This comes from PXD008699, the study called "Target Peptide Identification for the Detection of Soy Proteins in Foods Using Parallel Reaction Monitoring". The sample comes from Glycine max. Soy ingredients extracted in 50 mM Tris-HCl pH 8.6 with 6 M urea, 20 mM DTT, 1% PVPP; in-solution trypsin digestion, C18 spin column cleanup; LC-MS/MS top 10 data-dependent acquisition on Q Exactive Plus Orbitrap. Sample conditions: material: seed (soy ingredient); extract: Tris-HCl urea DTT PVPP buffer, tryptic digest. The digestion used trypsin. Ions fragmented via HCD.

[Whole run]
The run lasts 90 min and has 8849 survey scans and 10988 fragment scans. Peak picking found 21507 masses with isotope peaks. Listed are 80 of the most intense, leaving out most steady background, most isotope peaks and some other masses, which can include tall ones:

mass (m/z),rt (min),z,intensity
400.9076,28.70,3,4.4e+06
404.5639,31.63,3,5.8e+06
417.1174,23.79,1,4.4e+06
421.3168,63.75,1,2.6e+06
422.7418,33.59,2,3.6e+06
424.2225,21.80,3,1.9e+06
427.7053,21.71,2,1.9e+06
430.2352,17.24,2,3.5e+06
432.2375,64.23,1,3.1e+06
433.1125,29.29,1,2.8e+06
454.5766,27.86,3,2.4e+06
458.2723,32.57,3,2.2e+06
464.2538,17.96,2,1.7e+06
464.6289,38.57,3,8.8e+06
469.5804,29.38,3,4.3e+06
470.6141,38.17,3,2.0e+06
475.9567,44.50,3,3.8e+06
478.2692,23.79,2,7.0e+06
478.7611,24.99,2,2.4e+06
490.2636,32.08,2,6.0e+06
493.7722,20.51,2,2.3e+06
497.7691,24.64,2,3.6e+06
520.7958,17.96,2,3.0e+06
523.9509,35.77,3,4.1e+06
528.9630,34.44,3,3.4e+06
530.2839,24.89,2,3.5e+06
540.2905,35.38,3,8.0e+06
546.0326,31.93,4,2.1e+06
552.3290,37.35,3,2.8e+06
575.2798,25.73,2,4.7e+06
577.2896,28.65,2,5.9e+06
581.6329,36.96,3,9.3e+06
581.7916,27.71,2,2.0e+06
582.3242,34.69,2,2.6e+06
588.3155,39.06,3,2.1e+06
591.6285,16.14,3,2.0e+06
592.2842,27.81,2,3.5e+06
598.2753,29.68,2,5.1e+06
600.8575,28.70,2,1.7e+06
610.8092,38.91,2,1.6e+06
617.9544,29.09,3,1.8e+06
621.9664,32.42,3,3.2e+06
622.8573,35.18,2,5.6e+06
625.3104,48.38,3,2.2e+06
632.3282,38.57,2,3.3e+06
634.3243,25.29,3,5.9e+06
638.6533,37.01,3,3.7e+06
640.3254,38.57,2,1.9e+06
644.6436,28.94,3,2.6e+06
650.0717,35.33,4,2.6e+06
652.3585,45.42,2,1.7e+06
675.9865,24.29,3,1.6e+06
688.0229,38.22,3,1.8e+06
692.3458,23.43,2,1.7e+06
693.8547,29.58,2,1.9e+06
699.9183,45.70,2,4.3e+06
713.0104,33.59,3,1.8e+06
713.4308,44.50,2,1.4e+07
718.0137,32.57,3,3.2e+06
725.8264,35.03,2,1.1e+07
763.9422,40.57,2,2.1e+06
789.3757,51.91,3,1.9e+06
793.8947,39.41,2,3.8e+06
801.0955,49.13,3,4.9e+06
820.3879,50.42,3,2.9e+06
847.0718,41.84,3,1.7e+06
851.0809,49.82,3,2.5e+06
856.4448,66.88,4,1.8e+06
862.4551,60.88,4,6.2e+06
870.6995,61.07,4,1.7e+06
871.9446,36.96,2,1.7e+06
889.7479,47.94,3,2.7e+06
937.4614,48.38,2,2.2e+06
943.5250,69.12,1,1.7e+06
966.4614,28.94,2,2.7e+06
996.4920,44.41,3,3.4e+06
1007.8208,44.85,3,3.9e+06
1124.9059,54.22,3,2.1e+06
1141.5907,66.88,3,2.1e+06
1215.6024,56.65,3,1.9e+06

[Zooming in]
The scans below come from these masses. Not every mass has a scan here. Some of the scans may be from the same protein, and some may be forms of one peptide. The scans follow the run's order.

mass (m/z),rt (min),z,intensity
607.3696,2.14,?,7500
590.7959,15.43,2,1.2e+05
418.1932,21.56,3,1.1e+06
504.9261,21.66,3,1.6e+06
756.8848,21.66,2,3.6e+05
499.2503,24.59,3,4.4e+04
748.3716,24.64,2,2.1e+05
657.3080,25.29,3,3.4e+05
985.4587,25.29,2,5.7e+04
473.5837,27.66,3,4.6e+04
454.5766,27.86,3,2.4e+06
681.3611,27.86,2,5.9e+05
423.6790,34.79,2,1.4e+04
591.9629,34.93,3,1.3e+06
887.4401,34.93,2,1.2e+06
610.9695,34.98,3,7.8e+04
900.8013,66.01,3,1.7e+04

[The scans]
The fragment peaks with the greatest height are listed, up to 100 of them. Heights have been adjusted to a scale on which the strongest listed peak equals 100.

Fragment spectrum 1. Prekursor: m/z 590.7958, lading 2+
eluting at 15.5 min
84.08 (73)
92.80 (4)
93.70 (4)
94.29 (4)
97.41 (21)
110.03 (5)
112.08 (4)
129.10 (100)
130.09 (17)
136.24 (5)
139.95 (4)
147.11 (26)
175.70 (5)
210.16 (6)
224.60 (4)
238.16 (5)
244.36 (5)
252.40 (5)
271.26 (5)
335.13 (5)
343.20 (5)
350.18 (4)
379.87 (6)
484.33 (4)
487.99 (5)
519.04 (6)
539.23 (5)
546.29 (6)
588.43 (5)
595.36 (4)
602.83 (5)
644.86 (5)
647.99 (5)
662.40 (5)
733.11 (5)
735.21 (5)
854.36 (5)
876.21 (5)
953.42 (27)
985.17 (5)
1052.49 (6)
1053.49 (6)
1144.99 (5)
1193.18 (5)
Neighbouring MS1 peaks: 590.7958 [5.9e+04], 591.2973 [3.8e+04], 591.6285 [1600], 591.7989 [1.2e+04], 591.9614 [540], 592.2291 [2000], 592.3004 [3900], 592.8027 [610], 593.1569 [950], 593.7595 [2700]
Fragment matches:
- 84.08: immonium K-NH3
- 129.10: y1-H2O
- 130.09: y1-NH3
- 147.11: y1
- 210.16: b2-H2O
- 335.13: internal YGN
- 343.20: b3
- 546.29: y5
- 953.42: y8
- 1052.49: y9
- 1053.49: y9 13C
Proposed sequence: KVDEYGNVEK (confidence 0.90)

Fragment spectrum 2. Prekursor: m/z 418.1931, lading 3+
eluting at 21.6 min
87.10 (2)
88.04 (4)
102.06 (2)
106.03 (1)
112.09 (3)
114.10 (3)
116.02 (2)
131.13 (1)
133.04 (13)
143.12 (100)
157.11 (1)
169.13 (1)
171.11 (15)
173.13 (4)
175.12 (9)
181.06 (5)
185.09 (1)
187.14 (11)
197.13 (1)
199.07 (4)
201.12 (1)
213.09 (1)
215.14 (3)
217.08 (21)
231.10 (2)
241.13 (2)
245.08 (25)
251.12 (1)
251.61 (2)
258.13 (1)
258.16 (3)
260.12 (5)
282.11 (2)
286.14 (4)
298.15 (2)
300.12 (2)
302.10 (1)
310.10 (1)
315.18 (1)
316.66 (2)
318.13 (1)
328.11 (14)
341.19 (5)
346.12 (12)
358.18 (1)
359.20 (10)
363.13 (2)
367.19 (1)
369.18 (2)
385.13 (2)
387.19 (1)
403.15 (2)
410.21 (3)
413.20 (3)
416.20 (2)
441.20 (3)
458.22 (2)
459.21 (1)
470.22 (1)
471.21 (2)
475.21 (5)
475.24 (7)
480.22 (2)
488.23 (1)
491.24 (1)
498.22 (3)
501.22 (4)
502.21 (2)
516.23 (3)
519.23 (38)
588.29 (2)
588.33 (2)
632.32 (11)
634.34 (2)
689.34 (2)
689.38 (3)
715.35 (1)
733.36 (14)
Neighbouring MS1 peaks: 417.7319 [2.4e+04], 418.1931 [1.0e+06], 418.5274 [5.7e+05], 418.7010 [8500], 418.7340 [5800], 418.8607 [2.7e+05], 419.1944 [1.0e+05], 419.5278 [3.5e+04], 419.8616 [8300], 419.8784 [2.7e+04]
Fragment matches: no ion series assigned
Proposed sequence: not identified

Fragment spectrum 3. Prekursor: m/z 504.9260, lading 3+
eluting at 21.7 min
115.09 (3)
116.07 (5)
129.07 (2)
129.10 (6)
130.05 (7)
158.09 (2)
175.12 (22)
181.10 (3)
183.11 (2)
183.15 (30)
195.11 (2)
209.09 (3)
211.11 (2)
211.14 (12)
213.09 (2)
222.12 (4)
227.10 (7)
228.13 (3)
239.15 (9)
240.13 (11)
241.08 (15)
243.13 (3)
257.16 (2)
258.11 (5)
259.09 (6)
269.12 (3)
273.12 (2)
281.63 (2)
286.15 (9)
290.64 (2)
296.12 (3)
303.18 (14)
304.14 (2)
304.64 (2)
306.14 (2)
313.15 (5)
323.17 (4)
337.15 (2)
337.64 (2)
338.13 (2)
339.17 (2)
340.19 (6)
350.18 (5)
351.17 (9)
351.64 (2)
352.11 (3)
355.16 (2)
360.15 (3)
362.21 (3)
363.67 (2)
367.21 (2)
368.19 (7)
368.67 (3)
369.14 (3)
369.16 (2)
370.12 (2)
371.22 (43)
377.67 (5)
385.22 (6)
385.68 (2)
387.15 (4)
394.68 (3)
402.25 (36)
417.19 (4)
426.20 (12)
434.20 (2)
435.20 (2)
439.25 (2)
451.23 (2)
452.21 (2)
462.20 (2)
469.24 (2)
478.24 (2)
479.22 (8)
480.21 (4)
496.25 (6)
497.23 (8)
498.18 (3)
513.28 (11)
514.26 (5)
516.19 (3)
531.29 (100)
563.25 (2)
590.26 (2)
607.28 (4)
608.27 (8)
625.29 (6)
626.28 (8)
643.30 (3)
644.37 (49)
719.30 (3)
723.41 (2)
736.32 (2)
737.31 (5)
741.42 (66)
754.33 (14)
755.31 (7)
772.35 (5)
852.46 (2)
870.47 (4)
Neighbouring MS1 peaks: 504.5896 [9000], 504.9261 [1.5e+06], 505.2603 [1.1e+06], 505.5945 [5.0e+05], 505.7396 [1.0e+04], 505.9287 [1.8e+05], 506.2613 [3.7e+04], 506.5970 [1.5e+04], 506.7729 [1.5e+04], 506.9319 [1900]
Fragment matches:
- 158.09: y1-NH3
- 175.12: y1
- 183.15: internal PL-CO
- 209.09: internal EP-H2O
- 211.14: internal PL
- 227.10: internal EP
- 228.13: internal VQ
- 239.15: b2-H2O
- 240.13: b2-NH3
- 241.08: internal EE-H2O
- 243.13: internal LE
- 257.16: b2
- 258.11: internal QE
- 259.09: internal EE
- 286.15: y2-NH3
- 303.18: y2
- 313.15: b5-H2O²⁺
- 340.19: internal EPL
- 362.21: y6-H2O²⁺
- 367.21: b3-H2O
- 368.19: b3-NH3
- 369.14: internal QEE-H2O
- 371.22: y6²⁺
- 377.67: b6-H2O²⁺
- 385.22: b3
- 387.15: internal QEE
- 402.25: y3
- 426.20: b7-H2O²⁺
- 435.20: b7²⁺
- 439.25: internal PLEV
- 496.25: b4-H2O
- 497.23: b4-NH3
- 513.28: y4-H2O
- 514.26: b4
- 516.19: internal QEEE
- 531.29: y4
- 625.29: b5-H2O
- 626.28: b5-NH3
- 643.30: b5
- 644.37: y5
- 723.41: y6-H2O
- 741.42: y6
- 754.33: b6-H2O
- 755.31: b6-NH3
- 772.35: b6
- 852.46: y7-H2O
- 870.47: y7
Proposed sequence: QKQEEEPLEVQR (confidence 0.99)

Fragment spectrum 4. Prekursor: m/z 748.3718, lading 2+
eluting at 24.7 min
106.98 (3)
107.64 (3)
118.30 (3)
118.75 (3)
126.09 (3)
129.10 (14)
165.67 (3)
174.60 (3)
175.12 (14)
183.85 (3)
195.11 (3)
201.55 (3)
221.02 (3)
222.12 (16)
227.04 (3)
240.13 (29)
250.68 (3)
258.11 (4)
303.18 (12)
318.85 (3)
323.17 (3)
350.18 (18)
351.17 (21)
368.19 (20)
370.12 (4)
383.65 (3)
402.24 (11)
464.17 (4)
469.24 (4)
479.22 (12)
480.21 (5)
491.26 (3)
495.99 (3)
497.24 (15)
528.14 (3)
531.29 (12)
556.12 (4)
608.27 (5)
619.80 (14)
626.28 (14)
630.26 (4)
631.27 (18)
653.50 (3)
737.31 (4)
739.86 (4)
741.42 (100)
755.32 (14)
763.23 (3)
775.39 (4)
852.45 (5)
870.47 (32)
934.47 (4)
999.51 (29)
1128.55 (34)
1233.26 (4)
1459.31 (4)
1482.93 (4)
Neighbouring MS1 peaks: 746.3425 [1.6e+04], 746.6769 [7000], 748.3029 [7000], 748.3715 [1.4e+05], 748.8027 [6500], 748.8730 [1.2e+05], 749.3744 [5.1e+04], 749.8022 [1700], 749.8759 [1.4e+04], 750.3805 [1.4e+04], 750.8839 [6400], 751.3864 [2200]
Relative to scan 3, the neutral mass is about 17.03 Da lighter. The peaks in common include that scan's y1, y2, y3, y4, y6 and y7. Shifted by that mass: that scan's b2 to 240.13, b3 to 368.19, b4 to 497.24, b5 to 626.28, b6 to 755.32.
Fragment matches:
- 175.12: y1
- 222.12: b2-H2O
- 240.13: b2
- 258.11: internal QE
- 303.18: y2
- 350.18: b3-H2O
- 351.17: b3-NH3
- 368.19: b3
- 402.24: y3
- 469.24: a4
- 479.22: b4-H2O
- 480.21: b4-NH3
- 497.24: b4
- 531.29: y4
- 608.27: b5-H2O
- 619.80: y10-H2O²⁺
- 626.28: b5
- 737.31: b6-H2O
- 739.86: p-NH3²⁺
- 741.42: y6
- 755.32: b6
- 852.45: y7-H2O
- 870.47: y7
- 999.51: y8
- 1128.55: y9
Proposed sequence: [Gln->pyro-Glu]-QKQEEEPLEVQR (confidence 0.99)

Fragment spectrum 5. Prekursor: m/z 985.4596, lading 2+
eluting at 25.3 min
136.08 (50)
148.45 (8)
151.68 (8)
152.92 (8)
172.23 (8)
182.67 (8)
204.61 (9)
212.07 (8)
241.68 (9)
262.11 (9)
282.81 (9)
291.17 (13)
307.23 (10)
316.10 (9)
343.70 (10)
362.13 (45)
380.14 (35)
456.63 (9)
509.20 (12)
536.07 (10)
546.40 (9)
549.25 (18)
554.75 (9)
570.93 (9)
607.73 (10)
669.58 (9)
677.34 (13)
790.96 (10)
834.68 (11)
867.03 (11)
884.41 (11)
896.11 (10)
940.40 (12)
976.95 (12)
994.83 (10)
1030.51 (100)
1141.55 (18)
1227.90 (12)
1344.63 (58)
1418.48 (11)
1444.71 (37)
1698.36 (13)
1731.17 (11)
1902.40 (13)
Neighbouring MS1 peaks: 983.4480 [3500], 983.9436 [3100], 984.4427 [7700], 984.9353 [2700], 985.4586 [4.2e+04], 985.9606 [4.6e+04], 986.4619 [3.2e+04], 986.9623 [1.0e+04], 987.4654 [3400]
Fragment matches:
- 136.08: immonium Y
- 291.17: y3
- 362.13: b3-H2O
- 380.14: b3
- 509.20: b4-H2O
- 549.25: y5
- 677.34: y6
- 940.40: b8
- 976.95: p-NH3²⁺
- 1030.51: y9
- 1141.55: y10-NH3
- 1344.63: y12
Proposed sequence: ESYFVDAQPQQKEEGSK (confidence 0.90)

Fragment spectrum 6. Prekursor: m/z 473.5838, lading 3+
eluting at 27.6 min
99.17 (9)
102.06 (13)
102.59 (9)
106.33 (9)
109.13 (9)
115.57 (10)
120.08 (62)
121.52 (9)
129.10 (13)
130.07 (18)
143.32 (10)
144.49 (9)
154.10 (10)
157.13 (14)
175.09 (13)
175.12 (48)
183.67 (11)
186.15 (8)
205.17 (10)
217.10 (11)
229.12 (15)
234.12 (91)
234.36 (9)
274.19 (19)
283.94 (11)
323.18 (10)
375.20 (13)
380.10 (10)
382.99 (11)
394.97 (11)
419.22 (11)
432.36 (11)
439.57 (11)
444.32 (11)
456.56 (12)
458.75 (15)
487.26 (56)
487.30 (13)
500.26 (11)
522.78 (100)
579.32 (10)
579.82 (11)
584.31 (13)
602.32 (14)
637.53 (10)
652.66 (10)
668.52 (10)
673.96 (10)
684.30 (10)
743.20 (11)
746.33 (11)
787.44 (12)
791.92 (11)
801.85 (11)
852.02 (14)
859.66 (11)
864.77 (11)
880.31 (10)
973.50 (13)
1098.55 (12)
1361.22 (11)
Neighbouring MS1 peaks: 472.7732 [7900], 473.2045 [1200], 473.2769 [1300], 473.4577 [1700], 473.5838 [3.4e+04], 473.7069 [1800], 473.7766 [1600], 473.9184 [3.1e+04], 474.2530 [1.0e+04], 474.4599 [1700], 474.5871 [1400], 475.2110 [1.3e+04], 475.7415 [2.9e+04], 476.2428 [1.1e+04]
Fragment matches:
- 102.06: immonium E
- 120.08: immonium F
- 175.12: y1
- 234.12: a2
- 274.19: y2
- 375.20: b3
- 458.75: y7²⁺
- 487.26: y8²⁺
- 487.30: y4
- 522.78: y9²⁺
- 579.32: y10²⁺
- 579.82: y10²⁺ 13C
- 602.32: y5
- 787.44: y6
- 973.50: y8
Proposed sequence: NFLAGEK[Carbamidomethyl]DNVVR (confidence 0.75)

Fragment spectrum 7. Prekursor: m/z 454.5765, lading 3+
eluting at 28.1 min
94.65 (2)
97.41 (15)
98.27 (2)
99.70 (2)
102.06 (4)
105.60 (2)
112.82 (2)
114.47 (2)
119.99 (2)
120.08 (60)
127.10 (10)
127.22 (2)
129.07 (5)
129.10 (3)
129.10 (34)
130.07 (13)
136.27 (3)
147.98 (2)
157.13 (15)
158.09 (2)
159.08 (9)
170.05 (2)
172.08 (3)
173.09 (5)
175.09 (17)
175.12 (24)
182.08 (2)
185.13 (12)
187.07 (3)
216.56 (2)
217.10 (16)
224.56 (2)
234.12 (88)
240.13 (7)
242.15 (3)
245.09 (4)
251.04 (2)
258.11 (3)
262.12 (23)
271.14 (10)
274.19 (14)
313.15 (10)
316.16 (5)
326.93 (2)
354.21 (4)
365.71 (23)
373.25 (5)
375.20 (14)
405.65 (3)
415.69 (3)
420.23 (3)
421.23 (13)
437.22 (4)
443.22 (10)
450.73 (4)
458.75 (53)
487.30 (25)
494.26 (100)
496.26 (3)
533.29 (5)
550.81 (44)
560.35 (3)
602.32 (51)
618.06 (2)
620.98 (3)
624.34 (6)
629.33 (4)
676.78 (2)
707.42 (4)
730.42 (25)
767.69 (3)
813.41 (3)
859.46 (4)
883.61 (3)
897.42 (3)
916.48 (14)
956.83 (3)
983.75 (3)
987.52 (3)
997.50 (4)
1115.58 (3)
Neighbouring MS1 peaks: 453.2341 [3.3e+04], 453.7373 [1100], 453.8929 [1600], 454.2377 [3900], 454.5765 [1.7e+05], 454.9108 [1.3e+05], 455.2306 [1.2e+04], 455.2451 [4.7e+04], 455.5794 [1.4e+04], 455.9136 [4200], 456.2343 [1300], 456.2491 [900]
Fragment matches:
- 102.06: immonium E
- 120.08: immonium F
- 129.07: internal AG
- 157.13: internal LA-CO
- 158.09: y1-NH3
- 159.08: internal GE-CO
- 175.12: y1
- 185.13: internal LA
- 187.07: internal GE
- 234.12: a2
- 242.15: internal LAG
- 245.09: b2-NH3
- 258.11: internal AGE
- 262.12: b2
- 274.19: y2
- 365.71: y6²⁺
- 373.25: y3
- 375.20: b3
- 421.23: y7-H2O²⁺
- 458.75: y8²⁺
- 487.30: y4
- 494.26: y9²⁺
- 550.81: y10²⁺
- 602.32: y5
- 624.34: y11²⁺
- 730.42: y6
- 859.46: y7
- 916.48: y8
- 987.52: y9
Proposed sequence: NFLAGEKDNVVR (confidence 0.99)

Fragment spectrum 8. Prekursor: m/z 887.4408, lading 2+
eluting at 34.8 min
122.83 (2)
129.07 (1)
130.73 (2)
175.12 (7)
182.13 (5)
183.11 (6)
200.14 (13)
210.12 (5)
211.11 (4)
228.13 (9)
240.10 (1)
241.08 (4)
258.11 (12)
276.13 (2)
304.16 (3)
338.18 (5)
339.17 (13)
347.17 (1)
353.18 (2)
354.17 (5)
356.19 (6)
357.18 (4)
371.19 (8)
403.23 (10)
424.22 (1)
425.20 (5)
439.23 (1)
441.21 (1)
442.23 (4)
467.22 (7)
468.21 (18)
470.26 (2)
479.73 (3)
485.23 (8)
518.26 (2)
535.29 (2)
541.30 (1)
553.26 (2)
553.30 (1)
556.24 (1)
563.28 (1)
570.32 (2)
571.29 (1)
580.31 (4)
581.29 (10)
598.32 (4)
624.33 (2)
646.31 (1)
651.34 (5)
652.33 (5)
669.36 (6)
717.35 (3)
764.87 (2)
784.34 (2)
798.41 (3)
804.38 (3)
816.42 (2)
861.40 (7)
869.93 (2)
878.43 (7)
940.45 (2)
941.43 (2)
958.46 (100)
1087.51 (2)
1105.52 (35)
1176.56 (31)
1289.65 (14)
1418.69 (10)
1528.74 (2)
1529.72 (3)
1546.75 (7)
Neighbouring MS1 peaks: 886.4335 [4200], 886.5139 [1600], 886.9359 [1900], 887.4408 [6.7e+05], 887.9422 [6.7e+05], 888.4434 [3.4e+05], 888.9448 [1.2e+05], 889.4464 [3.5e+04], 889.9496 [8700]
Fragment matches:
- 175.12: y1
- 200.14: a2
- 210.12: b2-H2O
- 211.11: b2-NH3
- 228.13: b2
- 240.10: internal QE-H2O
- 258.11: internal QE
- 304.16: y2
- 338.18: b3-H2O
- 339.17: b3-NH3
- 353.18: internal QEL-H2O
- 356.19: b3
- 357.18: internal VQE
- 371.19: internal QEL
- 403.23: y3
- 441.21: internal PGSAQ
- 442.23: internal QELA
- 467.22: b4-H2O
- 468.21: b4-NH3
- 470.26: internal VQEL
- 479.73: y9²⁺
- 485.23: b4
- 518.26: y4
- 553.26: y10²⁺
- 556.24: internal PGSAQD
- 570.32: a5
- 580.31: b5-H2O
- 581.29: b5-NH3
- 598.32: b5
- 646.31: y5
- 651.34: b6-H2O
- 652.33: b6-NH3
- 669.36: b6
- 717.35: y6
- 764.87: y14-H2O²⁺
- 798.41: b7-H2O
- 804.38: y7
- 816.42: b7
- 861.40: y8
- 878.43: p-H2O²⁺
- 940.45: y9-H2O
- 941.43: y9-NH3
- 958.46: y9
- 1087.51: y10-H2O
- 1105.52: y10
- 1176.56: y11
- 1289.65: y12
- 1418.69: y13
- 1528.74: y14-H2O
- 1529.72: y14-NH3
- 1546.75: y14
Proposed sequence: QVQELAFPGSAQDVER (confidence 0.99)

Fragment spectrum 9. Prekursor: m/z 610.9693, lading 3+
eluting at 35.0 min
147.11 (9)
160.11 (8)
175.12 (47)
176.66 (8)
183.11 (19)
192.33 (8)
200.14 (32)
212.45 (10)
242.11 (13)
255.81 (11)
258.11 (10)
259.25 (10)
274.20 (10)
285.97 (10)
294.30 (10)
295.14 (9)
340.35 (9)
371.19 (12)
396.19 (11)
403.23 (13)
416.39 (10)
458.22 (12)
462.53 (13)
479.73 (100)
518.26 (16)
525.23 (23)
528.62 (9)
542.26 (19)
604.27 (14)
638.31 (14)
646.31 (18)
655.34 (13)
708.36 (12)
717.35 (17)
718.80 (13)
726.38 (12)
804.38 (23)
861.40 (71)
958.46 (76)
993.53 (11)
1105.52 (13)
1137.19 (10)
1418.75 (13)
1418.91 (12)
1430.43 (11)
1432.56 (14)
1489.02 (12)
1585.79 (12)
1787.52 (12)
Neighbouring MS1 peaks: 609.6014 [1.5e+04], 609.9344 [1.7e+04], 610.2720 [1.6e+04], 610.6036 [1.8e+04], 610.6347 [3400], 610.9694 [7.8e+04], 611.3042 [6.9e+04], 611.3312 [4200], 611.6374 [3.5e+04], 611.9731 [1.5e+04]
Fragment matches:
- 175.12: y1
- 242.11: internal PGS
- 258.11: internal QE
- 371.19: internal QEL
- 396.19: b3-NH3
- 403.23: y3
- 479.73: y9²⁺
- 518.26: y4
- 525.23: b4-NH3
- 542.26: b4
- 638.31: b5-NH3
- 646.31: y5
- 655.34: b5
- 708.36: b6-H2O
- 717.35: y6
- 726.38: b6
- 804.38: y7
- 861.40: y8
- 958.46: y9
- 1105.52: y10
Proposed sequence: [Carbamidomethyl]-QVQELAFPGSAQDVER (confidence 0.40); else QVQE[Carbamidomethyl]LAFPGSAQDVER (confidence 0.05)
Positional isomers that this scan does not fully resolve.

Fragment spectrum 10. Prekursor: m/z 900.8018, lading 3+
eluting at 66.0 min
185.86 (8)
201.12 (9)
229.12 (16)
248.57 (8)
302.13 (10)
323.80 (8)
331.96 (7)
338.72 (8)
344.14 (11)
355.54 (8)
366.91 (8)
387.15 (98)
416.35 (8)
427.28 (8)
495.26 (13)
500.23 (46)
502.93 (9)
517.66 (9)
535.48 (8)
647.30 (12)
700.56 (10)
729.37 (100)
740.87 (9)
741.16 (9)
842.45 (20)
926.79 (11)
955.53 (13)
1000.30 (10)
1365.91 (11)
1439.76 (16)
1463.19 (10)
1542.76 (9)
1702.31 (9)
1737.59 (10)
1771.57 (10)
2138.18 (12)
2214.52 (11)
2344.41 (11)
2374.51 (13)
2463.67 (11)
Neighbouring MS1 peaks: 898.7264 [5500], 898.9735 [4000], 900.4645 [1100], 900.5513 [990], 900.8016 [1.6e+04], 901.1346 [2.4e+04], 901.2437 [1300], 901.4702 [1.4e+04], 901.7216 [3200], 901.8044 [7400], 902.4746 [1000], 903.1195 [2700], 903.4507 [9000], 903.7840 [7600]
Fragment matches:
- 201.12: internal LS
- 229.12: internal LD
- 302.13: internal SVD
- 387.15: b3
- 495.26: y4
- 500.23: b4
- 647.30: b5
- 729.37: y6
- 842.45: y7
- 955.53: y8
- 1439.76: y13
Proposed sequence: [Carbamyl]-DLDIFLSSVDINEGALLLPHFNSK (confidence 0.25)

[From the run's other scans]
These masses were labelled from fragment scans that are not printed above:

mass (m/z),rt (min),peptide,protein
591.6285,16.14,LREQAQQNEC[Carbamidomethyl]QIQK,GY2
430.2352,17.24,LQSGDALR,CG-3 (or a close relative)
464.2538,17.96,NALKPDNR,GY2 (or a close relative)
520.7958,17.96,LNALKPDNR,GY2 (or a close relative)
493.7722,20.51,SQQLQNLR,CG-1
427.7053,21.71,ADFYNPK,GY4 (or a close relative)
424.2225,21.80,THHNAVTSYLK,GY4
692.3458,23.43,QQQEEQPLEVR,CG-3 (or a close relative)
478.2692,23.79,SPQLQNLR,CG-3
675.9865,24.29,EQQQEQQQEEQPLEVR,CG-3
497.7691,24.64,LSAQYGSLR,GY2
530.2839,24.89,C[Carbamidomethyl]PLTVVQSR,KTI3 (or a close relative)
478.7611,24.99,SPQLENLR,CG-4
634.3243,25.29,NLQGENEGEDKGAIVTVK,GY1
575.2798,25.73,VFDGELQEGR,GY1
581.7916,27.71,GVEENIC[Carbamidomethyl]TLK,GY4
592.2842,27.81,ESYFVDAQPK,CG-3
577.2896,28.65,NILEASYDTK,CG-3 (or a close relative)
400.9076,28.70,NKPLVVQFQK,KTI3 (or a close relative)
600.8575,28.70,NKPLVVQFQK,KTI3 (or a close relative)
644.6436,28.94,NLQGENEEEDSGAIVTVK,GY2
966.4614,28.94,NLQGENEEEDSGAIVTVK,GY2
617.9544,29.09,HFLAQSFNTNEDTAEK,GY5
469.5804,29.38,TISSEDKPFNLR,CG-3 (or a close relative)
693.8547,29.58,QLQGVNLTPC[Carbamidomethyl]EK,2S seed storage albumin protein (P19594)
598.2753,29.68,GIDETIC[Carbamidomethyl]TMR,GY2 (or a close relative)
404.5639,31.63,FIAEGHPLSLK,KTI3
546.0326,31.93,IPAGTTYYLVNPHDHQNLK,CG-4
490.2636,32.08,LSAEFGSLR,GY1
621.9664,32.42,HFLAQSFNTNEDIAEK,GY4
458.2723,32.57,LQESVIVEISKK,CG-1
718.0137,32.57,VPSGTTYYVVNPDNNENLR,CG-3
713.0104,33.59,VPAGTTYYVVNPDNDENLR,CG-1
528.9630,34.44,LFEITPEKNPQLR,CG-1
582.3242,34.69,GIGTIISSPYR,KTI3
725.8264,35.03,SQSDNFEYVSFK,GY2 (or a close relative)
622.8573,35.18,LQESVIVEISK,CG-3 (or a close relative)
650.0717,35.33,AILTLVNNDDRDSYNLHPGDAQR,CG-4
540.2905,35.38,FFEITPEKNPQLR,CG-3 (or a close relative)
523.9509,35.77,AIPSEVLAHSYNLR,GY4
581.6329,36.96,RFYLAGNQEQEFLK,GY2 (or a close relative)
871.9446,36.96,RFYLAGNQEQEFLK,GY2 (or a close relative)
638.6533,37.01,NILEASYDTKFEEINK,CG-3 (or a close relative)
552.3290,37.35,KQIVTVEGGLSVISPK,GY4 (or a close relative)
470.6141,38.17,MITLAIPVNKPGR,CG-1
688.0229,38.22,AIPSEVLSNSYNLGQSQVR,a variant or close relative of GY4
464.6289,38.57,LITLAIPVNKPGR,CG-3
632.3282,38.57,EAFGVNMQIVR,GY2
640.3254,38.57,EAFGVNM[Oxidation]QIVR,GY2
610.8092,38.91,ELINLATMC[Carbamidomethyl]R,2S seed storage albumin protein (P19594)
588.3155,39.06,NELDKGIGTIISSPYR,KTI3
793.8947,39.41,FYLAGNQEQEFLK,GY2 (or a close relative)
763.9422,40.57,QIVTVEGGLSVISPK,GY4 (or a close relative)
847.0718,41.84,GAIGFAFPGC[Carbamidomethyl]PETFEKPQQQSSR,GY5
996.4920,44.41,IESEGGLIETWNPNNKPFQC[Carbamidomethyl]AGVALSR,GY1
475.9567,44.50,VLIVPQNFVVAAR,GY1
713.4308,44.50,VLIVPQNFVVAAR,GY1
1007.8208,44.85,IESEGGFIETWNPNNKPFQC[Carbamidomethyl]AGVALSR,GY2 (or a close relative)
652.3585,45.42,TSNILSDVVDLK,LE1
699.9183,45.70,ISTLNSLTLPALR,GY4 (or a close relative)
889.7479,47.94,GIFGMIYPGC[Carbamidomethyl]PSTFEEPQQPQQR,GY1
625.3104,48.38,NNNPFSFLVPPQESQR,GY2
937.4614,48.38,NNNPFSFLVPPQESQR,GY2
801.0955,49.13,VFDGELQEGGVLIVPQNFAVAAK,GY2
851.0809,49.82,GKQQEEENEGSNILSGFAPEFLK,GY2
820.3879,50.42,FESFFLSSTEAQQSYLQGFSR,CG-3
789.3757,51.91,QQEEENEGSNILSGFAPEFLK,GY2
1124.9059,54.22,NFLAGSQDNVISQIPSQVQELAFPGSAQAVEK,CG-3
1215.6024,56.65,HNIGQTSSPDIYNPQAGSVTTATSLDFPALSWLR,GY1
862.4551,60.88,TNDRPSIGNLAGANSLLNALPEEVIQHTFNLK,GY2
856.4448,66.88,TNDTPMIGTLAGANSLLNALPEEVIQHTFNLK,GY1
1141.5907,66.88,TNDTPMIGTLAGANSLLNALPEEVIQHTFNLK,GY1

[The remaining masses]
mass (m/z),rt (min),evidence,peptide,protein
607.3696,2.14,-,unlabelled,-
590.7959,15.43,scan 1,KVDEYGNVEK,Dehydrin (K7LEQ5)
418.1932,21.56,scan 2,unlabelled,-
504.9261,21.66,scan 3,QKQEEEPLEVQR,CG-4
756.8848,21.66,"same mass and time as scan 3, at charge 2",QKQEEEPLEVQR,CG-4
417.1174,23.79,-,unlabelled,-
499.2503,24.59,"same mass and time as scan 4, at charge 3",[Gln->pyro-Glu]-QKQEEEPLEVQR,CG-4
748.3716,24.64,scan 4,[Gln->pyro-Glu]-QKQEEEPLEVQR,CG-4
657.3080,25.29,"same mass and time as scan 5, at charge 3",ESYFVDAQPQQKEEGSK,CG-4
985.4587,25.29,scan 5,ESYFVDAQPQQKEEGSK,CG-4
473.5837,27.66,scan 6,NFLAGEK[Carbamidomethyl]DNVVR (uncertain),"CG-4, if the peptide is right"
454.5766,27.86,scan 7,NFLAGEKDNVVR,CG-4
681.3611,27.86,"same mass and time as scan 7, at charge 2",NFLAGEKDNVVR,CG-4
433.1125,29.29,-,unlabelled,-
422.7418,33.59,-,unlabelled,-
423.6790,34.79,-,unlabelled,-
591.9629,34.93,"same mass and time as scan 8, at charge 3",QVQELAFPGSAQDVER,CG-4
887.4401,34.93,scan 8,QVQELAFPGSAQDVER,CG-4
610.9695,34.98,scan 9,[Carbamidomethyl]-QVQELAFPGSAQDVER (only a guess),"CG-4, if the peptide is right"
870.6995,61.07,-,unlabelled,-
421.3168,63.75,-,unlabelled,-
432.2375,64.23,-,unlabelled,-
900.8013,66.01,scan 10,[Carbamyl]-DLDIFLSSVDINEGALLLPHFNSK (only a guess),"CG-4, if the peptide is right"
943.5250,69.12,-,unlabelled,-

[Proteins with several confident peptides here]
- Scans 3, 4, 5, 7 and 8: 4 peptides of Beta-conglycinin beta subunit 2 (CG-4, F7J077). These scans cover residues 318-329, 371-382, 387-402 and 409-425 of its 439 residues. Scans 6, 9 and 10 may belong here too.